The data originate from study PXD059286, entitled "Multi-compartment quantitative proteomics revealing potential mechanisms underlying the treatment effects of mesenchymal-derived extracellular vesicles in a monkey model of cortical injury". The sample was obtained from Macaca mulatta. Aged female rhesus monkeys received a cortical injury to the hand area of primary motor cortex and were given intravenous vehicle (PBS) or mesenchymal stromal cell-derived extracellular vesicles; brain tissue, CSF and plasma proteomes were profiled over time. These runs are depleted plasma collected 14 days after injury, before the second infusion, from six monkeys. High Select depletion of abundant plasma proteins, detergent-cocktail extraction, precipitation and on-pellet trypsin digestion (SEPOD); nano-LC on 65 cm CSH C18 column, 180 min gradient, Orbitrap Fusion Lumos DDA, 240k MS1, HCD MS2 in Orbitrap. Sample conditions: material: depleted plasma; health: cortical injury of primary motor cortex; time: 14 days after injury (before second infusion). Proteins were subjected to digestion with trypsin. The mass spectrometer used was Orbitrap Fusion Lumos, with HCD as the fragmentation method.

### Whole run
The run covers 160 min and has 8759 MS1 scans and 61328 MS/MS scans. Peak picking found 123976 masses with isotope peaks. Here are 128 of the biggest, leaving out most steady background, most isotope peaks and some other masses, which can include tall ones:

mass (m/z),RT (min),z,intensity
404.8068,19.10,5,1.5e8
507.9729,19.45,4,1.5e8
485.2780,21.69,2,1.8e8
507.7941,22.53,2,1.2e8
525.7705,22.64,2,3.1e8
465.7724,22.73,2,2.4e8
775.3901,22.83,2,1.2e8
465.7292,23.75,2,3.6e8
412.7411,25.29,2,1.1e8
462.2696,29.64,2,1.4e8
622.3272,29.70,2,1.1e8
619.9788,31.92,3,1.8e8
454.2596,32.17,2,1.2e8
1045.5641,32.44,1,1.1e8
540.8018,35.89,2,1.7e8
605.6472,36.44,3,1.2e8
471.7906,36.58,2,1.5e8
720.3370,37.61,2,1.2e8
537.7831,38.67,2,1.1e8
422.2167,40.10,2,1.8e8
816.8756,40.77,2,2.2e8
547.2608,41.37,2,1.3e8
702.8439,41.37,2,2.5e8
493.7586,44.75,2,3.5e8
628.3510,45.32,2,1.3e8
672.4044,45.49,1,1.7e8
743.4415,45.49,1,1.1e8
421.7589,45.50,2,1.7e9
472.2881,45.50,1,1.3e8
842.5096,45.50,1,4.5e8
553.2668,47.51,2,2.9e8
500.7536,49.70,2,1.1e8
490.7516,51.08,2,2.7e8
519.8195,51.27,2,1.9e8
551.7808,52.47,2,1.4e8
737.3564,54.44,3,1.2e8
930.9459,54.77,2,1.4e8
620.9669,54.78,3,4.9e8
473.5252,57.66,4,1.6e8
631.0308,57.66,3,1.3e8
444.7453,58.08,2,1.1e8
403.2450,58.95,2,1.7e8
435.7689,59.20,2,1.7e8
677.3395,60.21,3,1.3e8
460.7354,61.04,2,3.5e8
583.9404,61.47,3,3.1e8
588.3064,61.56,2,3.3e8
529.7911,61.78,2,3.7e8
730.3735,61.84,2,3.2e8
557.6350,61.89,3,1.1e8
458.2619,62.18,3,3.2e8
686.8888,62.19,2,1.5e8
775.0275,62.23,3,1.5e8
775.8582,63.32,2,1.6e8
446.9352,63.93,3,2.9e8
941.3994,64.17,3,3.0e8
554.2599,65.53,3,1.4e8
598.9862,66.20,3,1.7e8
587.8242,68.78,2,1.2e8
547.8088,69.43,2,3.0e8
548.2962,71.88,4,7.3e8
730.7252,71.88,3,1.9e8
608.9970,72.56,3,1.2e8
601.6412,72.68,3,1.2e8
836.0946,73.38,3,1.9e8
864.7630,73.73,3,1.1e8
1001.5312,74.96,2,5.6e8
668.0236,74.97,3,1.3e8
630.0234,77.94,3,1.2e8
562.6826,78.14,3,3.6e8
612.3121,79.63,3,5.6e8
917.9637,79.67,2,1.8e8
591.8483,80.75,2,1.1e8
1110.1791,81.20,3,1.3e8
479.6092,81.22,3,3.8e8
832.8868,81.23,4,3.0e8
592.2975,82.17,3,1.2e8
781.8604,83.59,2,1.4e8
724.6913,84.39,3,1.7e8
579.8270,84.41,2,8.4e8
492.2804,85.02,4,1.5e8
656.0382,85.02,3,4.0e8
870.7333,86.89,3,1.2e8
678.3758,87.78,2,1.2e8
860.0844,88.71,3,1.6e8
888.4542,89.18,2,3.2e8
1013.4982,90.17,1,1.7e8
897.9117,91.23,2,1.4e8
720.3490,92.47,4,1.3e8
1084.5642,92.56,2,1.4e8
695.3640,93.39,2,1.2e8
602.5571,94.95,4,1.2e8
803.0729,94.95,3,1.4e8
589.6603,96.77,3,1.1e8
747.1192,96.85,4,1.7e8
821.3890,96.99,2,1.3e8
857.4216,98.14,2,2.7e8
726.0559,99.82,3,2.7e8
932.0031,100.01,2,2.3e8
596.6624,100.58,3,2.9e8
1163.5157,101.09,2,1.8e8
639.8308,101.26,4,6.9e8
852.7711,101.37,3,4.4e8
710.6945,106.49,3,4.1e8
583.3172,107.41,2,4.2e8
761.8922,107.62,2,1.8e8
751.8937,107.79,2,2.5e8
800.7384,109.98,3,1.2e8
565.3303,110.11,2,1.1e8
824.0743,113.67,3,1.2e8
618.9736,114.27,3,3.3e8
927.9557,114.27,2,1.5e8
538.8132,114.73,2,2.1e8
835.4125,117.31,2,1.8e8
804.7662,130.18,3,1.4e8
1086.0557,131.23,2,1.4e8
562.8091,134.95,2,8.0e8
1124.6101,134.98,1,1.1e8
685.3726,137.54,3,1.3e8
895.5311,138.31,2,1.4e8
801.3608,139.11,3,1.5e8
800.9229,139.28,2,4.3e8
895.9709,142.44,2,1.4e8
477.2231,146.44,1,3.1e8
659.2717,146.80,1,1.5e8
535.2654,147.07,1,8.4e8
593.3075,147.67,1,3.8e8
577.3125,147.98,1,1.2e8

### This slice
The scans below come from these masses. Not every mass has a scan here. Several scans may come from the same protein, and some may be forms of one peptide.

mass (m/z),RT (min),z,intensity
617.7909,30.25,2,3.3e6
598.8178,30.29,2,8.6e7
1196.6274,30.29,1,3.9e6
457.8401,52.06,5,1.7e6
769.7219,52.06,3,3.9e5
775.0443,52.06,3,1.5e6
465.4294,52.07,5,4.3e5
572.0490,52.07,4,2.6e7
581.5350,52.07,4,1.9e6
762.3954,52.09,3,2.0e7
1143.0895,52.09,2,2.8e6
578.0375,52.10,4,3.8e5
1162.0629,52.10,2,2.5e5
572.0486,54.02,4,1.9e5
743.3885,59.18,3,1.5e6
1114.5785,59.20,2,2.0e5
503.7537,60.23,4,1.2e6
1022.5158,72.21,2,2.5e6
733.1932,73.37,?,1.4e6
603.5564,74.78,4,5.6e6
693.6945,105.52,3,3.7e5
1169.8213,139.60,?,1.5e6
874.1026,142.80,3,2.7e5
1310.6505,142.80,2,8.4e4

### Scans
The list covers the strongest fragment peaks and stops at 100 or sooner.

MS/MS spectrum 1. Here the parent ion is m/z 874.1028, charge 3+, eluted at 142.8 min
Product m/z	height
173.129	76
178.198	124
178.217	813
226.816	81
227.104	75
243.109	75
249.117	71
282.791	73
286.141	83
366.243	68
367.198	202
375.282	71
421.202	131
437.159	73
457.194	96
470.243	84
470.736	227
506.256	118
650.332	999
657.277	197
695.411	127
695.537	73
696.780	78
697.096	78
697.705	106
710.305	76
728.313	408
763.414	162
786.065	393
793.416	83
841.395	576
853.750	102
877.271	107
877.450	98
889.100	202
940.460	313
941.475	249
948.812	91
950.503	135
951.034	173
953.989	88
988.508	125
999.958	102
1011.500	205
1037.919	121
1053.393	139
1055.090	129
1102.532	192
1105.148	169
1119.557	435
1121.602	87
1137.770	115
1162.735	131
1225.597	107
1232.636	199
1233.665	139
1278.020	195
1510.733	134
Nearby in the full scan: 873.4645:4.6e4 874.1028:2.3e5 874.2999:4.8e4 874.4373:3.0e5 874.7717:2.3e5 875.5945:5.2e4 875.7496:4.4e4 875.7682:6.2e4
Putative IDs:
1. PETEEAALVAVDYINQNLPWGYK (99%)
Source protein: Alpha-2-HS-glycoprotein (AHSG, F6WRS6)
Fragment matches: 227.104 b2; 243.109 internal NQ; 286.141 internal AVD; 367.198 y3; 457.194 b4; 650.332 y5; 657.277 b6; 710.305 b7-18; 728.313 b7; 763.414 y6; 841.395 b8; 877.450 y7; 940.460 b9; 1011.500 b10; 1102.532 y9-17; 1119.557 y9; 1225.597 b12; 1232.636 y10; 1510.733 y12

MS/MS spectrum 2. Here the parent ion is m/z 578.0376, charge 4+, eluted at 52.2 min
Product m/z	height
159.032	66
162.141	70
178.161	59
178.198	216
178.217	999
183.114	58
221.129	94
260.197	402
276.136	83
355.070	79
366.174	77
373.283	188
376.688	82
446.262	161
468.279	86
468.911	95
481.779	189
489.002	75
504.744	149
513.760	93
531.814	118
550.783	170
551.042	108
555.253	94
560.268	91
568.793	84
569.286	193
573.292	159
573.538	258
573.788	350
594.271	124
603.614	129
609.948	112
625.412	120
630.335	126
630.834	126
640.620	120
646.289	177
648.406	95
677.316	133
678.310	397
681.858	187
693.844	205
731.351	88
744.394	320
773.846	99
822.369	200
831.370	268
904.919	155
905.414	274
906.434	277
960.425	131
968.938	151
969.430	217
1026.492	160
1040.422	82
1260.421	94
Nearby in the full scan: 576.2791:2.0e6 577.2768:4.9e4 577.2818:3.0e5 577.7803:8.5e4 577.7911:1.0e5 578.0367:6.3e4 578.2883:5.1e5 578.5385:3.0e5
Putative IDs:
1. VRQLKEHAVEGDC[+57.0215]DFQLLK with an aluminium ion in place of three protons (+23.958 Da); the site is not settled (90%)
Source protein: Alpha-2-HS-glycoprotein (AHSG, F6WRS6)
Fragment matches: 260.197 y2; 373.283 y3; 446.262 b7^2+; 481.779 b8^2+; 573.538 p-18^4+; 573.788 p-17^4+; 603.614 b15^3+; 625.412 b5; 646.289 b16^3+; 648.406 y5; 693.844 b12^2+; 773.846 b13^2+; 822.369 b14-18^2+; 831.370 b14^2+; 904.919 b15^2+; 905.414 b15^2+ isotope; 906.434 y7-17; 960.425 b16-17^2+; 968.938 b16^2+

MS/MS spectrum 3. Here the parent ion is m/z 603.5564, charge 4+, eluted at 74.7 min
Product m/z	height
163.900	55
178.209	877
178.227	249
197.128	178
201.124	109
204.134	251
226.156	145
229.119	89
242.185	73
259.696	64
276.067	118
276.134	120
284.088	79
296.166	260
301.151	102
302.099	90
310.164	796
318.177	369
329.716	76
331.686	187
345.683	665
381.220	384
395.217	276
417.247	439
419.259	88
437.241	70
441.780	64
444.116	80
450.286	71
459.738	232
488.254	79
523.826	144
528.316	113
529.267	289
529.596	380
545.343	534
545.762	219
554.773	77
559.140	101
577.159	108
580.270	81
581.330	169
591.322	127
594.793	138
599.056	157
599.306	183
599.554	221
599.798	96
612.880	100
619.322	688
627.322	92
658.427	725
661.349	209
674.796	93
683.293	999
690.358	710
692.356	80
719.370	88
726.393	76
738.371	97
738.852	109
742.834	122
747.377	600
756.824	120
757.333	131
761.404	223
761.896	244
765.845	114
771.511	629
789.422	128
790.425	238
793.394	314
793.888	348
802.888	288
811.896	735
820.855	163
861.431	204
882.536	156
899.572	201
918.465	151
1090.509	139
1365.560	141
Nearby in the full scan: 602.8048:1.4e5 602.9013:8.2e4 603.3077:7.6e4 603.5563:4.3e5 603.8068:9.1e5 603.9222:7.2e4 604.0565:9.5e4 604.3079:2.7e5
Putative IDs:
1. [-17.0265]-QLKEHAVEGDC[+57.0215]DFQLLKVNGK (99%)
Source protein: Alpha-2-HS-glycoprotein (AHSG, F6WRS6)
Fragment matches: 197.128 a2; 201.124 internal VE-28; 204.134 y2; 229.119 internal VE; 242.185 internal LK; 276.067 internal DC[+57.0215]; 276.134 internal FQ; 284.088 internal EGD-18; 301.151 y3-17; 302.099 internal EGD; 310.164 b5^2+; 318.177 y3; 329.716 y6^2+; 345.683 b6^2+; 395.217 b7^2+; 417.247 y4; 441.780 y8-17^2+; 450.286 y8^2+; 459.738 b8^2+; 488.254 b9^2+; 523.826 y9^2+; 528.316 y5-17; 545.343 y5; 545.762 b10^2+; 581.330 y10^2+; 591.322 a5; 599.056 p-18^4+; 599.306 p-17^4+; 599.554 p-17^4+ isotope; 619.322 b5; 658.427 y6; 661.349 y11^2+; 683.293 b12^2+; 690.358 b6; 738.371 y13-18^2+; 738.852 y13-17^2+; 747.377 y13^2+; 756.824 b13^2+; 771.511 y7; 789.422 b7; 802.888 y14-18^2+; 811.896 y14^2+; 820.855 b14^2+; 861.431 y15^2+; 882.536 y8-17; 899.572 y8; 918.465 b8; 1090.509 b10; 1365.560 b12

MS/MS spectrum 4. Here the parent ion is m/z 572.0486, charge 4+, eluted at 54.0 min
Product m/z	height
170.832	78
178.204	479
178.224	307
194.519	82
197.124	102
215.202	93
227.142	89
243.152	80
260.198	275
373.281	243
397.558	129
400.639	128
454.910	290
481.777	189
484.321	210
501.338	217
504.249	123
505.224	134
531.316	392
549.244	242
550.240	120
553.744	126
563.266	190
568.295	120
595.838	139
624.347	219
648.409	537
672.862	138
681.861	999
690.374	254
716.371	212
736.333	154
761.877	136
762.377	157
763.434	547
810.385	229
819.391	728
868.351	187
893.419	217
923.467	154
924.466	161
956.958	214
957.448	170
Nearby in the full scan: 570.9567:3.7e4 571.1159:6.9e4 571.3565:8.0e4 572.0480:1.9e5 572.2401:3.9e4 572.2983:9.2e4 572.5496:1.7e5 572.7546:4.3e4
Compared with scan 2, the neutral mass is about 23.96 Da lighter. Shared peaks include that scan's b8^2+, y2, y3 and y5. Shifted by that mass, divided by the ion's charge: scan 2's b12^2+ to 681.861, b13^2+ to 761.877, b14^2+ to 819.391, b16^2+ to 956.958.
Putative IDs:
1. VRQLKEHAVEGDC[+57.0215]DFQLLK (99%)
Source protein: Alpha-2-HS-glycoprotein (AHSG, F6WRS6)
Fragment matches: 260.198 y2; 373.281 y3; 397.558 b10^3+; 454.910 b12^3+; 481.777 b8^2+; 501.338 y4; 504.249 internal DFQL; 531.316 b9^2+; 595.838 b10^2+; 624.347 b11^2+; 648.409 y5; 672.862 b12-18^2+; 681.861 b12^2+; 761.877 b13^2+; 762.377 b13^2+ isotope; 763.434 y6; 810.385 b14-18^2+; 819.391 b14^2+; 923.467 y7; 924.466 y7 isotope; 956.958 b16^2+

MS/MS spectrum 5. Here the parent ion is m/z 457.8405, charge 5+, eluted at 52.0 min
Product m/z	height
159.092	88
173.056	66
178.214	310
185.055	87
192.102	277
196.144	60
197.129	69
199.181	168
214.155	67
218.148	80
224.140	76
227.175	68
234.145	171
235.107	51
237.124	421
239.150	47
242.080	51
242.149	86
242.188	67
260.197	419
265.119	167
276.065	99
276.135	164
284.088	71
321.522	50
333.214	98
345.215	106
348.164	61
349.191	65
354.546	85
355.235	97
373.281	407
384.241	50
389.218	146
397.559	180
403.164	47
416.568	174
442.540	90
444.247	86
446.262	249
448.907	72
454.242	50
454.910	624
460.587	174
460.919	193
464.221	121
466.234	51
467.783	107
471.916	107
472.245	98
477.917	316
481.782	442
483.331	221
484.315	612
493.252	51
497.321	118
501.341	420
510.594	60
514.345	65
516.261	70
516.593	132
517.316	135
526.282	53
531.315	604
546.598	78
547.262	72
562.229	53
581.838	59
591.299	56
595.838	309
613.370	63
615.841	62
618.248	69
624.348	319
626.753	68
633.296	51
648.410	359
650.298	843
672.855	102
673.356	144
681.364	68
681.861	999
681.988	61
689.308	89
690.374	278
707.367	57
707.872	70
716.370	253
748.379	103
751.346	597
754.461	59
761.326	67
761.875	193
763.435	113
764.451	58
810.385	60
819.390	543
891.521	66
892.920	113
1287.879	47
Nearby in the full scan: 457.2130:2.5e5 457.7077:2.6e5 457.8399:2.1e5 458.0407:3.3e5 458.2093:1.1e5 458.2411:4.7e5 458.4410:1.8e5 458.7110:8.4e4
Same neutral mass as scan 4, in a different charge state, but 2 min earlier. Recurring here: scan 4's b12^3+, b13^2+, b14^2+, y2, y3, y4, y5 and y6.
Putative IDs:
1. VRQLKEHAVEGDC[+57.0215]DFQLLK (99%)
Source protein: Alpha-2-HS-glycoprotein (AHSG, F6WRS6)
Fragment matches: 173.056 internal GD; 199.181 internal LL-28; 214.155 internal QL-28; 227.175 internal LL; 239.150 b2-17; 242.149 internal QL; 242.188 y2-18; 260.197 y2; 276.065 internal DC[+57.0215]; 276.135 internal FQ; 321.522 b8^3+; 354.546 b9^3+; 355.235 internal QLL; 373.281 y3; 389.218 internal FQL; 397.559 b10^3+; 416.568 b11^3+; 446.262 b7^2+; 454.242 p-18^5+; 454.910 b12^3+; 481.782 b8^2+; 483.331 y4-18; 484.315 y4-17; 497.321 b4; 501.341 y4; 531.315 b9^2+; 546.598 b14^3+; 595.838 b10^2+; 615.841 b11-17^2+; 624.348 b11^2+; 648.410 y5; 672.855 b12-18^2+; 673.356 b12-18^2+ isotope; 681.861 b12^2+; 754.461 b6; 761.875 b13^2+; 763.435 y6; 810.385 b14-18^2+; 819.390 b14^2+; 891.521 b7; 892.920 b15^2+
Likely interfering peptide: YTWDMAK, charge 2, m/z 457.71; its peaks: 218.148 y2; 265.119 b2; 349.191 y3; 464.221 y4; 650.298 y5; 751.346 y6

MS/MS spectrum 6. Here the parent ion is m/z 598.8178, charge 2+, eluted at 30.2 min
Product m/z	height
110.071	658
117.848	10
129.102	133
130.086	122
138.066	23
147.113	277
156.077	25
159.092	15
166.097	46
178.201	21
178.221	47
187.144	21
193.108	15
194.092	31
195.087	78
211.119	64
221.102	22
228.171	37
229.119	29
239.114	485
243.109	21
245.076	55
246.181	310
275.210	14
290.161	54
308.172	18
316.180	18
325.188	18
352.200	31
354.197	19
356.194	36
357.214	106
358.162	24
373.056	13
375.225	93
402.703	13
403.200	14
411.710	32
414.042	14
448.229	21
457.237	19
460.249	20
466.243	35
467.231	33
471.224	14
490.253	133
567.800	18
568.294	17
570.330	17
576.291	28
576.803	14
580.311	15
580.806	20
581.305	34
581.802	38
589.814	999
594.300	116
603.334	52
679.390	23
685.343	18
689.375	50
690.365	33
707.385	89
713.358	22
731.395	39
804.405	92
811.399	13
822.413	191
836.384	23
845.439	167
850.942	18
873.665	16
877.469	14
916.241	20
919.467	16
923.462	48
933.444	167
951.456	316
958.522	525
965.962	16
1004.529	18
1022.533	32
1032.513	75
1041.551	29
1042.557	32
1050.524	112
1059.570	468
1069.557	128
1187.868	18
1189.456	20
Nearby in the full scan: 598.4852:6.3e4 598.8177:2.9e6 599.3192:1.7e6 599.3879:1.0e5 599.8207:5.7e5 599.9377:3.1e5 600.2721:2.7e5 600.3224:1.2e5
Putative IDs:
1. HTLNQIDEVK (99%)
Source protein: Alpha-2-HS-glycoprotein (AHSG, F6WRS6)
Fragment matches: 110.071 imm(H); 129.102 y1-18; 130.086 y1-17; 147.113 y1; 211.119 a2; 221.102 b2-18; 228.171 y2-18; 229.119 internal ID; 239.114 b2; 243.109 internal NQ; 245.076 internal DE; 246.181 y2; 352.200 b3; 354.197 b6^2+; 356.194 internal LNQ; 357.214 y3-18; 358.162 internal IDE; 375.225 y3; 402.703 b7-18^2+; 403.200 b7-17^2+; 411.710 b7^2+; 448.229 b4-18; 466.243 b4; 467.231 b8-18^2+; 471.224 internal NQID; 490.253 y4; 576.291 b5-18; 589.814 p-18^2+; 594.300 b5; 603.334 y5; 679.390 a6; 689.375 b6-18; 690.365 b6-17; 707.385 b6; 731.395 y6; 804.405 b7-18; 822.413 b7; 845.439 y7; 923.462 a8; 933.444 b8-18; 951.456 b8; 958.522 y8; 1022.533 a9; 1032.513 b9-18; 1041.551 y9-18; 1042.557 y9-18 isotope; 1050.524 b9; 1059.570 y9

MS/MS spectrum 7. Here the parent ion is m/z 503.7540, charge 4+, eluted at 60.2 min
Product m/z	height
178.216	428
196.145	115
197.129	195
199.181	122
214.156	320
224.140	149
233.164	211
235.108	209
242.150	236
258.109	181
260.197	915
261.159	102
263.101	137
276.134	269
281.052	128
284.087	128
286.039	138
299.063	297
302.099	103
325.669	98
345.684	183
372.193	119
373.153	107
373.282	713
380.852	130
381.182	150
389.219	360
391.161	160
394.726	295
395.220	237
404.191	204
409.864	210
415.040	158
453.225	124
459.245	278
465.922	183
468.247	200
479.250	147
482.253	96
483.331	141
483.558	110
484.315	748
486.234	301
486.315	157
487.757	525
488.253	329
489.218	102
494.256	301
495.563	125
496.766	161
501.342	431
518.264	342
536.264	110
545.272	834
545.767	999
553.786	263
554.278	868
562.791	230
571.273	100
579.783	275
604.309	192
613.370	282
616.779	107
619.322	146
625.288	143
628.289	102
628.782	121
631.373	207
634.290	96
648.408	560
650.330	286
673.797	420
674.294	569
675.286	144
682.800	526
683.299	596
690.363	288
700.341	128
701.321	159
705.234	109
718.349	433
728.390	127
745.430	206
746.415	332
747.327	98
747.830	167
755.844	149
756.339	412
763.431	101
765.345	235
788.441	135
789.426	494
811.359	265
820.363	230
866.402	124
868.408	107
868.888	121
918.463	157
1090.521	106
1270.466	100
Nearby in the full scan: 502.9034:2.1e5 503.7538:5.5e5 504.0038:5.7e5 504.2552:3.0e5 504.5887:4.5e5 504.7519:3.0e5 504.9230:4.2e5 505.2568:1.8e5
Putative IDs: no confident match

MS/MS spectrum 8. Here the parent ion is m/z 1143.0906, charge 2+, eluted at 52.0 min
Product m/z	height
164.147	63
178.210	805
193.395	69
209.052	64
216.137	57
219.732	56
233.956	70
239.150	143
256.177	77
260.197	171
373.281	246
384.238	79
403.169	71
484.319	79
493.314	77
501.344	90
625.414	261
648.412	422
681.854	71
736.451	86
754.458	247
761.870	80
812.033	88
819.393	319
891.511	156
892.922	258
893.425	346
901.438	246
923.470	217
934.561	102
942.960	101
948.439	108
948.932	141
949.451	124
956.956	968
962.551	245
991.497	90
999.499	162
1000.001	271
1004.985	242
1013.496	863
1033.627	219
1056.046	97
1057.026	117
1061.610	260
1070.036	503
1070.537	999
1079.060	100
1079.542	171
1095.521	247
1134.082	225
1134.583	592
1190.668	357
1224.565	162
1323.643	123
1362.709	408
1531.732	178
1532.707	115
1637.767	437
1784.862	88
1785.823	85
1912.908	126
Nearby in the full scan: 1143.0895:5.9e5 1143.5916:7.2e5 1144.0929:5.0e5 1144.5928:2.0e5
Same neutral mass as scan 5, in a different charge state and at about the same time. The peaks in common include that scan's b12^2+, b13^2+, b14^2+, b15^2+, y2, y3, y4 and y5.
Putative IDs:
1. VRQLKEHAVEGDC[+57.0215]DFQLLK (99%)
Source protein: Alpha-2-HS-glycoprotein (AHSG, F6WRS6)
Fragment matches: 239.150 b2-17; 256.177 b2; 260.197 y2; 373.281 y3; 384.238 b3; 484.319 y4-17; 501.344 y4; 625.414 b5; 648.412 y5; 681.854 b12^2+; 736.451 b6-18; 754.458 b6; 761.870 b13^2+; 819.393 b14^2+; 891.511 b7; 892.922 b15^2+; 893.425 b15^2+ isotope; 923.470 y7; 934.561 a8; 942.960 y16-17^2+; 948.439 b16-17^2+; 948.932 b16-17^2+ isotope; 956.956 b16^2+; 962.551 b8; 1004.985 b17-17^2+; 1013.496 b17^2+; 1033.627 a9; 1061.610 b9; 1070.036 b18^2+; 1070.537 b18^2+ isotope; 1095.521 y9; 1134.082 p-18^2+; 1134.583 p-17^2+; 1190.668 b10; 1224.565 y10; 1323.643 y11; 1362.709 b12; 1531.732 y13; 1637.767 b14; 1784.862 b15; 1912.908 b16

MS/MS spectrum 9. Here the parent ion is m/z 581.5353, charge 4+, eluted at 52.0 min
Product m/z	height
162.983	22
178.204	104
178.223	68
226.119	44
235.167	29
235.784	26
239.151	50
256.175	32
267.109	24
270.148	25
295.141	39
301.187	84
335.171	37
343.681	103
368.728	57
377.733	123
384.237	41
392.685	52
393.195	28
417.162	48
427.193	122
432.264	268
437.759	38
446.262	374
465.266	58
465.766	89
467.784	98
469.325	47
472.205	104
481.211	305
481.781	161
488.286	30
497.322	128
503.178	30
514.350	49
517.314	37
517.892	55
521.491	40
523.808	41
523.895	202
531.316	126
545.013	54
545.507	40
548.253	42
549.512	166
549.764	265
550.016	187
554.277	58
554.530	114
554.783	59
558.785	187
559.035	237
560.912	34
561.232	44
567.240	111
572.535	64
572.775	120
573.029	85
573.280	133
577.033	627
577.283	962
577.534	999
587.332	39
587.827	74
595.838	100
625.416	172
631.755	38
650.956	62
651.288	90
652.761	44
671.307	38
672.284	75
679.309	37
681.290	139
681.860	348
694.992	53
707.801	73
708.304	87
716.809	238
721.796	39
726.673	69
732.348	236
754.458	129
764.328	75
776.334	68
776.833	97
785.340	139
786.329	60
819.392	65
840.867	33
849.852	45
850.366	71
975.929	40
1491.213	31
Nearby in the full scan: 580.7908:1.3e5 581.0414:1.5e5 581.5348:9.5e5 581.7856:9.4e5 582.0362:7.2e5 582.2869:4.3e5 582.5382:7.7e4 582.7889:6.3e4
Putative IDs: unknown

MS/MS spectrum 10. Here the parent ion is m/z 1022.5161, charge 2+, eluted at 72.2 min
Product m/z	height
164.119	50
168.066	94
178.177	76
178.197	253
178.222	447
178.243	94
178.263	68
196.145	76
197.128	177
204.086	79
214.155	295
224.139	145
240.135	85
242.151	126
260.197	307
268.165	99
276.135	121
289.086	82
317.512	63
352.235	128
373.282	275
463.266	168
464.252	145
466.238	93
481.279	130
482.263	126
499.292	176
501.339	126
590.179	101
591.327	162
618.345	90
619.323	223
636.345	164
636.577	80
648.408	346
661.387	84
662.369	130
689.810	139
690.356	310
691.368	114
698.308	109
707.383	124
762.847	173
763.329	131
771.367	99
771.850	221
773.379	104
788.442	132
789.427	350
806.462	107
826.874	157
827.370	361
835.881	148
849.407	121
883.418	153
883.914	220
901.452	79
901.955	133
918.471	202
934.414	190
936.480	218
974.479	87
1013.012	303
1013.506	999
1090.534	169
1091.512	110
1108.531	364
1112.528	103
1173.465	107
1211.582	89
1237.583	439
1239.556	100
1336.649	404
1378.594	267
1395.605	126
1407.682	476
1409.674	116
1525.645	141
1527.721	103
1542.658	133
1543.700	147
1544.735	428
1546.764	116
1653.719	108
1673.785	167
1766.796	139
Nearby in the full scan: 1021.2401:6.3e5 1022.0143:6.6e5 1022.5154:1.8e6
Against scan 4, the neutral mass is about 241.15 Da lighter. Recurring here: scan 4's y2, y3, y4 and y5.
Putative IDs:
1. QLKEHAVEGDC[+57.0215]D[+14.0157]FQLLK (55%)
2. QLKEHAVEGD[+14.0157]C[+57.0215]DFQLLK (30%)
Source protein: Alpha-2-HS-glycoprotein (AHSG, F6WRS6)
Fragment matches under the best match: 214.155 a2; 224.139 b2-18; 242.151 b2; 260.197 y2; 276.135 internal FQ; 352.235 b3-18; 373.282 y3; 481.279 b4-18; 482.263 b4-17; 499.292 b4; 501.339 y4; 618.345 b5-18; 619.323 b5-17; 636.345 b5; 648.408 y5; 689.810 b12-18^2+; 690.356 b6-17; 707.383 b6; 763.329 b13-18^2+; 773.379 y13^2+; 788.442 b7-18; 789.427 b7-17; 806.462 b7; 827.370 b14-18^2+; 883.914 b15-18^2+; 901.955 y15^2+; 918.471 b8-17; 1013.506 p-18^2+; 1090.534 b10-17; 1091.512 y9-18; 1378.594 b12-18; 1525.645 b13-18; 1527.721 y13-18; 1543.700 b13; 1653.719 b14-18; 1766.796 b15-18

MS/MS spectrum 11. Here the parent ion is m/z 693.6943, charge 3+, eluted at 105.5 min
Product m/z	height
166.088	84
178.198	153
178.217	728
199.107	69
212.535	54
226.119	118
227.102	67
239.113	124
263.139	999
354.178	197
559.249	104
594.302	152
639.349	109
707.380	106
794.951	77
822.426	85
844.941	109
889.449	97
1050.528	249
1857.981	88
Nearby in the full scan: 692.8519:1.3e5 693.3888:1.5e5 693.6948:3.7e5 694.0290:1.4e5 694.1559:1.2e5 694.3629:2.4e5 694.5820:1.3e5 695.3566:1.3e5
Compared with scan 6, this peptide measures about 882.44 Da heavier. Shared peaks include that scan's b2, b5, b6, b7 and b9.
Putative IDs:
1. HTLNQIDEVKVWPQQPF (99%)
Source protein: Alpha-2-HS-glycoprotein (AHSG, F6WRS6)
Fragment matches: 166.088 y1; 226.119 internal PQ; 239.113 b2; 263.139 y2; 354.178 internal PQQ; 594.302 b5; 639.349 b11^2+; 707.380 b6; 822.426 b7; 844.941 b14^2+; 1050.528 b9

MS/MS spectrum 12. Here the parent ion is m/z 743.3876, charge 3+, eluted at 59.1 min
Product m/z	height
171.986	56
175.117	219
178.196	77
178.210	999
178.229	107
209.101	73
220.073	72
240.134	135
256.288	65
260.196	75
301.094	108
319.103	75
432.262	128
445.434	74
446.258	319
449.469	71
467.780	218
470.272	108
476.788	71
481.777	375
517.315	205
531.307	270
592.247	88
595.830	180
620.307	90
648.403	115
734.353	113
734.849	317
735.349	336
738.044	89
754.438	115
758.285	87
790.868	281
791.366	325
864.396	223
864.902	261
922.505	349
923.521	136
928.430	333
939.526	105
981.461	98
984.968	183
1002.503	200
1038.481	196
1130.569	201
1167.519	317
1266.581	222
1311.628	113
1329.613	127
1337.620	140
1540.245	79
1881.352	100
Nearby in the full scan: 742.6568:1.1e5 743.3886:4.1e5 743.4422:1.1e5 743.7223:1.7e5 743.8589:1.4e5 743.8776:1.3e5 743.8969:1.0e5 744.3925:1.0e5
Against scan 4, this peptide measures about 57.02 Da lighter. The peaks in common include scan 4's b8^2+, b9^2+, b10^2+, y2 and y5. Moved by the same mass, divided by the ion's charge: that scan's b14^2+ to 790.868, b16^2+ to 928.430.
Putative IDs:
1. VRQLKEHAVEGDCDFQLLK (99%)
Source protein: Alpha-2-HS-glycoprotein (AHSG, F6WRS6)
Fragment matches: 260.196 y2; 446.258 b7^2+; 481.777 b8^2+; 531.307 b9^2+; 595.830 b10^2+; 648.403 y5; 754.438 b6; 790.868 b14^2+; 791.366 b14^2+ isotope; 864.396 b15^2+; 864.902 b15^2+ isotope; 928.430 b16^2+; 981.461 y8; 984.968 b17^2+; 1038.481 y9; 1167.519 y10; 1266.581 y11; 1337.620 y12

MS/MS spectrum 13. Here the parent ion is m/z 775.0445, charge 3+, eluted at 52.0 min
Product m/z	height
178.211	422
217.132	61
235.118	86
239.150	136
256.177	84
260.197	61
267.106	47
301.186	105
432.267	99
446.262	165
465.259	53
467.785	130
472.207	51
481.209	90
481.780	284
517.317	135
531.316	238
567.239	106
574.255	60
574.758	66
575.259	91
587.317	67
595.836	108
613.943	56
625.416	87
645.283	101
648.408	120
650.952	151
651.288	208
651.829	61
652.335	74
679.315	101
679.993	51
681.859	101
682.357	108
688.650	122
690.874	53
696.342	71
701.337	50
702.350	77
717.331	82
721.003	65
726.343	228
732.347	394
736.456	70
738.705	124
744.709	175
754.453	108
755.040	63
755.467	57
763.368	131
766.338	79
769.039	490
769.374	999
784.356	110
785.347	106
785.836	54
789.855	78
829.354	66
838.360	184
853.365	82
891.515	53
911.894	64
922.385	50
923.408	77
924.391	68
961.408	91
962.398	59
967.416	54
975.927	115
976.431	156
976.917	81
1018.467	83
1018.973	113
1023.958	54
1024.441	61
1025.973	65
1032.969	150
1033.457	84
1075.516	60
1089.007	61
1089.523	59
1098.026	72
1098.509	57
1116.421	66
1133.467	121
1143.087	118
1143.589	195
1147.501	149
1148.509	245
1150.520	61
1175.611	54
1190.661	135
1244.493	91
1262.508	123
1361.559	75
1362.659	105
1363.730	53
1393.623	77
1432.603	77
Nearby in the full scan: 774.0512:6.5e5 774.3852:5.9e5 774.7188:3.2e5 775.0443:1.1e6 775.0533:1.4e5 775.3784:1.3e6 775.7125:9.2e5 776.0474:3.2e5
Relative to scan 8, the neutral mass is about 37.95 Da heavier. Shared peaks include scan 8's b2, b5, b6, b7, b10, b12^2+, y2 and y5. Moved by the same mass, divided by the ion's charge: scan 8's b14^2+ to 838.360, b15^2+ to 911.894, b16^2+ to 975.927, b18^2+ to 1089.007, y7 to 961.408.
Putative IDs:
1. VRQLKEHAVEGDC[+57.0215]DFQLLK and a calcium ion in place of two protons (+37.947 Da), position not fixed by the fragments (90%)
Source protein: Alpha-2-HS-glycoprotein (AHSG, F6WRS6)
Fragment matches: 239.150 b2-17; 256.177 b2; 260.197 y2; 267.106 internal EH; 446.262 b7^2+; 472.207 y7-18^2+; 481.209 y7^2+; 481.780 b8^2+; 531.316 b9^2+; 567.239 y9^2+; 587.317 b10-17^2+; 595.836 b10^2+; 625.416 b5; 648.408 y5; 681.859 b12^2+; 682.357 b12^2+ isotope; 736.456 b6-18; 754.453 b6; 769.039 p-18^3+; 769.374 p-17^3+; 784.356 y6-17; 785.347 y13^2+; 829.354 b14-18^2+; 838.360 b14^2+; 891.515 b7; 911.894 b15^2+; 961.408 y7; 967.416 b16-17^2+; 975.927 b16^2+; 976.431 b16^2+ isotope; 1023.958 b17-17^2+; 1025.973 y17-17^2+; 1089.007 b18^2+; 1116.421 y9-17; 1133.467 y9; 1190.661 b10; 1244.493 y10-18; 1262.508 y10; 1361.559 y11; 1432.603 y12

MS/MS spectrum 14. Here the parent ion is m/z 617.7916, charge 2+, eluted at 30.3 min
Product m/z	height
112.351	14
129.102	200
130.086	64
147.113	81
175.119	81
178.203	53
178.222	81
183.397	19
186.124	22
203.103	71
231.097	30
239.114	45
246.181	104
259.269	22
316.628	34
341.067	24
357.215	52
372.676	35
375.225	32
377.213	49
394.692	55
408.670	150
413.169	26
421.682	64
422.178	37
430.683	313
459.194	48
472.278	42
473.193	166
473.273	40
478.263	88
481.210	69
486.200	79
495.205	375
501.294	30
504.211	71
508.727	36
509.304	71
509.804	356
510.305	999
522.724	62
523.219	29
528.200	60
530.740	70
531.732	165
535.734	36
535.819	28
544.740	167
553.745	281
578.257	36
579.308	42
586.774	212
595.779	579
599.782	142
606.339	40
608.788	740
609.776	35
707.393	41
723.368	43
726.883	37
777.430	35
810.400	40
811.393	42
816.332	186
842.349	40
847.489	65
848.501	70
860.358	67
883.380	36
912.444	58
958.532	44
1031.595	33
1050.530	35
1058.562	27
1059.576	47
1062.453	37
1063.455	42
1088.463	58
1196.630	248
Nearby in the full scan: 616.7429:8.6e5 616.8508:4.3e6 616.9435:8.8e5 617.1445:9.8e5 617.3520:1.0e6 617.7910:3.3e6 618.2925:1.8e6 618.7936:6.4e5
Against scan 6, the neutral mass is about 37.95 Da heavier. The peaks in common include that scan's b2, b6, y1, y2 and y3. Moved by the same mass, divided by the ion's charge: scan 6's b7 to 860.358, b7^2+ to 430.683, b9 to 1088.463, y4 to 528.200, y7 to 883.380.
Putative IDs:
1. HTLNQIDEVK with a calcium ion in place of two protons (+37.947 Da); the site is not settled (90%)
Source protein: Alpha-2-HS-glycoprotein (AHSG, F6WRS6)
Fragment matches: 129.102 y1-18; 130.086 y1-17; 147.113 y1; 239.114 b2; 246.181 y2; 357.215 y3-18; 375.225 y3; 421.682 b7-18^2+; 430.683 b7^2+; 486.200 b8-18^2+; 495.205 b8^2+; 528.200 y4; 535.734 b9-18^2+; 544.740 b9^2+; 608.788 p-18^2+; 707.393 b6; 842.349 b7-18; 860.358 b7; 883.380 y7; 1088.463 b9

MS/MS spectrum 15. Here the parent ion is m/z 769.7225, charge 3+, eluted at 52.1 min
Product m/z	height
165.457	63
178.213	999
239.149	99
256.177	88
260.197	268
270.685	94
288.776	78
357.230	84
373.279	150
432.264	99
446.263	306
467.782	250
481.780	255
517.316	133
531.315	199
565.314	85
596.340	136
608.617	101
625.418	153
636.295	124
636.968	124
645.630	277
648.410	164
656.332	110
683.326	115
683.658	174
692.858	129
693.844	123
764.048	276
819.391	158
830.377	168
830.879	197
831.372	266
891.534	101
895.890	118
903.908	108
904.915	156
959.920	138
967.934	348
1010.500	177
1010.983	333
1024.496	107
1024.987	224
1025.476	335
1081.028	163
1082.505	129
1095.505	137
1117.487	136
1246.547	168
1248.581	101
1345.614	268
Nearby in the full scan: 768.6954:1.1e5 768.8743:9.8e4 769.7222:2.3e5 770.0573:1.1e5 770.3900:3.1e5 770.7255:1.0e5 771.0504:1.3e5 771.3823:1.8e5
Against scan 8, this peptide measures about 21.98 Da heavier. Shared peaks include scan 8's b2, b5, y2, y3, y5 and y9. Moved by the same mass, divided by the ion's charge: scan 8's b12^2+ to 692.858, b14^2+ to 830.377, b15^2+ to 903.908, b16^2+ to 967.934, b17^2+ to 1024.496.
Putative IDs:
1. VRQLKEHAVEGDC[+57.0215]DFQLLK plus a sodium ion in place of a proton (+21.982 Da), site not determined (90%)
Source protein: Alpha-2-HS-glycoprotein (AHSG, F6WRS6)
Fragment matches: 239.149 b2-17; 256.177 b2; 260.197 y2; 373.279 y3; 446.263 b7^2+; 481.780 b8^2+; 531.315 b9^2+; 625.418 b5; 648.410 y5; 692.858 b12^2+; 764.048 p-17^3+; 830.377 b14^2+; 830.879 b14^2+ isotope; 903.908 b15^2+; 967.934 b16^2+; 1024.496 b17^2+; 1081.028 b18^2+; 1095.505 y9; 1246.547 y10; 1345.614 y11

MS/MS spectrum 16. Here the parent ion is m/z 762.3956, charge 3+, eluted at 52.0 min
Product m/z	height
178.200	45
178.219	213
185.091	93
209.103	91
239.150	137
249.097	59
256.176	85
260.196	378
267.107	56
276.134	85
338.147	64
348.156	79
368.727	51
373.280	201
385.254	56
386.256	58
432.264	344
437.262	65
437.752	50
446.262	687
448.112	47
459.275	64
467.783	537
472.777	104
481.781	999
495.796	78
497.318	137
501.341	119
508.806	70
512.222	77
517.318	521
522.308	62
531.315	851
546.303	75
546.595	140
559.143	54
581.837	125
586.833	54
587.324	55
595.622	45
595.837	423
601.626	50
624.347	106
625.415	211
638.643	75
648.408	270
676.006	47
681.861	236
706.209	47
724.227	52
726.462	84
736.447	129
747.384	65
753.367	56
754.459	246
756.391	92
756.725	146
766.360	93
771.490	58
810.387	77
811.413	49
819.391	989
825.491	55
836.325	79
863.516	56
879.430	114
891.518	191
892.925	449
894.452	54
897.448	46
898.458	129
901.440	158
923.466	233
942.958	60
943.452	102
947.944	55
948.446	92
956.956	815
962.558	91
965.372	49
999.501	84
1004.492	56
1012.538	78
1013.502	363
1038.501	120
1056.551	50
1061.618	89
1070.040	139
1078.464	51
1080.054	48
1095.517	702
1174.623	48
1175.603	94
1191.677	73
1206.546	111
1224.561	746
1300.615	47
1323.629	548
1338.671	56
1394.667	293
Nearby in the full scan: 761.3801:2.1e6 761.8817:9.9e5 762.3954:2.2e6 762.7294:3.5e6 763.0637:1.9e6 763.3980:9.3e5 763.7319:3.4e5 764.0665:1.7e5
The same neutral mass as scan 4, at another charge, but 2 min earlier. Recurring here: scan 4's b12^2+, b14^2+, b16^2+, y2, y3, y4, y5 and y7.
Putative IDs:
1. VRQLKEHAVEGDC[+57.0215]DFQLLK (99%)
Source protein: Alpha-2-HS-glycoprotein (AHSG, F6WRS6)
Fragment matches: 209.103 internal HA; 239.150 b2-17; 249.097 internal EH-18; 256.176 b2; 260.196 y2; 267.107 internal EH; 276.134 internal FQ; 338.147 internal EHA; 368.727 b6-18^2+; 373.280 y3; 437.262 b7-18^2+; 437.752 b7-17^2+; 446.262 b7^2+; 448.112 internal GDC[+57.0215]D; 472.777 b8-18^2+; 481.781 b8^2+; 497.318 b4; 501.341 y4; 522.308 b9-18^2+; 531.315 b9^2+; 586.833 b10-18^2+; 587.324 b10-17^2+; 595.837 b10^2+; 624.347 b11^2+; 625.415 b5; 648.408 y5; 681.861 b12^2+; 726.462 a6; 736.447 b6-18; 753.367 b13-17^2+; 754.459 b6; 756.391 p-18^3+; 756.725 p-17^3+; 766.360 y13^2+; 810.387 b14-18^2+; 819.391 b14^2+; 891.518 b7; 892.925 b15^2+; 923.466 y7; 942.958 y16-17^2+; 943.452 y16-17^2+ isotope; 947.944 b16-18^2+; 948.446 b16-17^2+; 956.956 b16^2+; 962.558 b8; 1004.492 b17-18^2+; 1013.502 b17^2+; 1038.501 y8; 1061.618 b9; 1070.040 b18^2+; 1095.517 y9; 1206.546 y10-18; 1224.561 y10; 1323.629 y11; 1394.667 y12

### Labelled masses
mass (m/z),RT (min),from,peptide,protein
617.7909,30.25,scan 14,"HTLNQIDEVK and a calcium ion in place of two protons (+37.947 Da), position not fixed by the fragments",AHSG
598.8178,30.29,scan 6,HTLNQIDEVK,AHSG
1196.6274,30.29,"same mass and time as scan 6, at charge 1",HTLNQIDEVK,AHSG
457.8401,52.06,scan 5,VRQLKEHAVEGDC[+57.0215]DFQLLK,AHSG
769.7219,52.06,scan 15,VRQLKEHAVEGDC[+57.0215]DFQLLK + a sodium ion in place of a proton (+21.982 Da) (site open),AHSG
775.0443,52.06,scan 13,VRQLKEHAVEGDC[+57.0215]DFQLLK with a calcium ion in place of two protons (+37.947 Da) (unlocalised),AHSG
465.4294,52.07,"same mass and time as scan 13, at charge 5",VRQLKEHAVEGDC[+57.0215]DFQLLK with a calcium ion in place of two protons (+37.947 Da); the site is not settled,AHSG
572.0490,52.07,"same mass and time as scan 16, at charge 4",VRQLKEHAVEGDC[+57.0215]DFQLLK,AHSG
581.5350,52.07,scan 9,no label,-
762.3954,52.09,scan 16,VRQLKEHAVEGDC[+57.0215]DFQLLK,AHSG
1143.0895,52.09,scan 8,VRQLKEHAVEGDC[+57.0215]DFQLLK,AHSG
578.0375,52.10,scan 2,"VRQLKEHAVEGDC[+57.0215]DFQLLK, carrying an aluminium ion in place of three protons (+23.958 Da) at an undetermined site",AHSG
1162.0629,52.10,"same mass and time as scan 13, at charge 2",VRQLKEHAVEGDC[+57.0215]DFQLLK + a calcium ion in place of two protons (+37.947 Da) (site open),AHSG
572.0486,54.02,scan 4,VRQLKEHAVEGDC[+57.0215]DFQLLK,AHSG
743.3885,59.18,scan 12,VRQLKEHAVEGDCDFQLLK,AHSG
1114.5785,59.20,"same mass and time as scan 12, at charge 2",VRQLKEHAVEGDCDFQLLK,AHSG
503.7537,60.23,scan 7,no label,-
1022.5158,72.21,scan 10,QLKEHAVEGDC[+57.0215]D[+14.0157]FQLLK (site uncertain),AHSG
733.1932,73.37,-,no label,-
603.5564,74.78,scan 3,[-17.0265]-QLKEHAVEGDC[+57.0215]DFQLLKVNGK,AHSG
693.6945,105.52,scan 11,HTLNQIDEVKVWPQQPF,AHSG
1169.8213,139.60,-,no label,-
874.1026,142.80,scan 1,PETEEAALVAVDYINQNLPWGYK,AHSG
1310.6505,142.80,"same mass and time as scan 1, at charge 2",PETEEAALVAVDYINQNLPWGYK,AHSG

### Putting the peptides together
- Scans 1, 2, 3, 4, 5, 6, 8, 10, 11, 12, 13, 14, 15 and 16: 6 peptides of Alpha-2-HS-glycoprotein (AHSG, F6WRS6). These scans cover residues 35-74 and 91-113 of its 356 residues.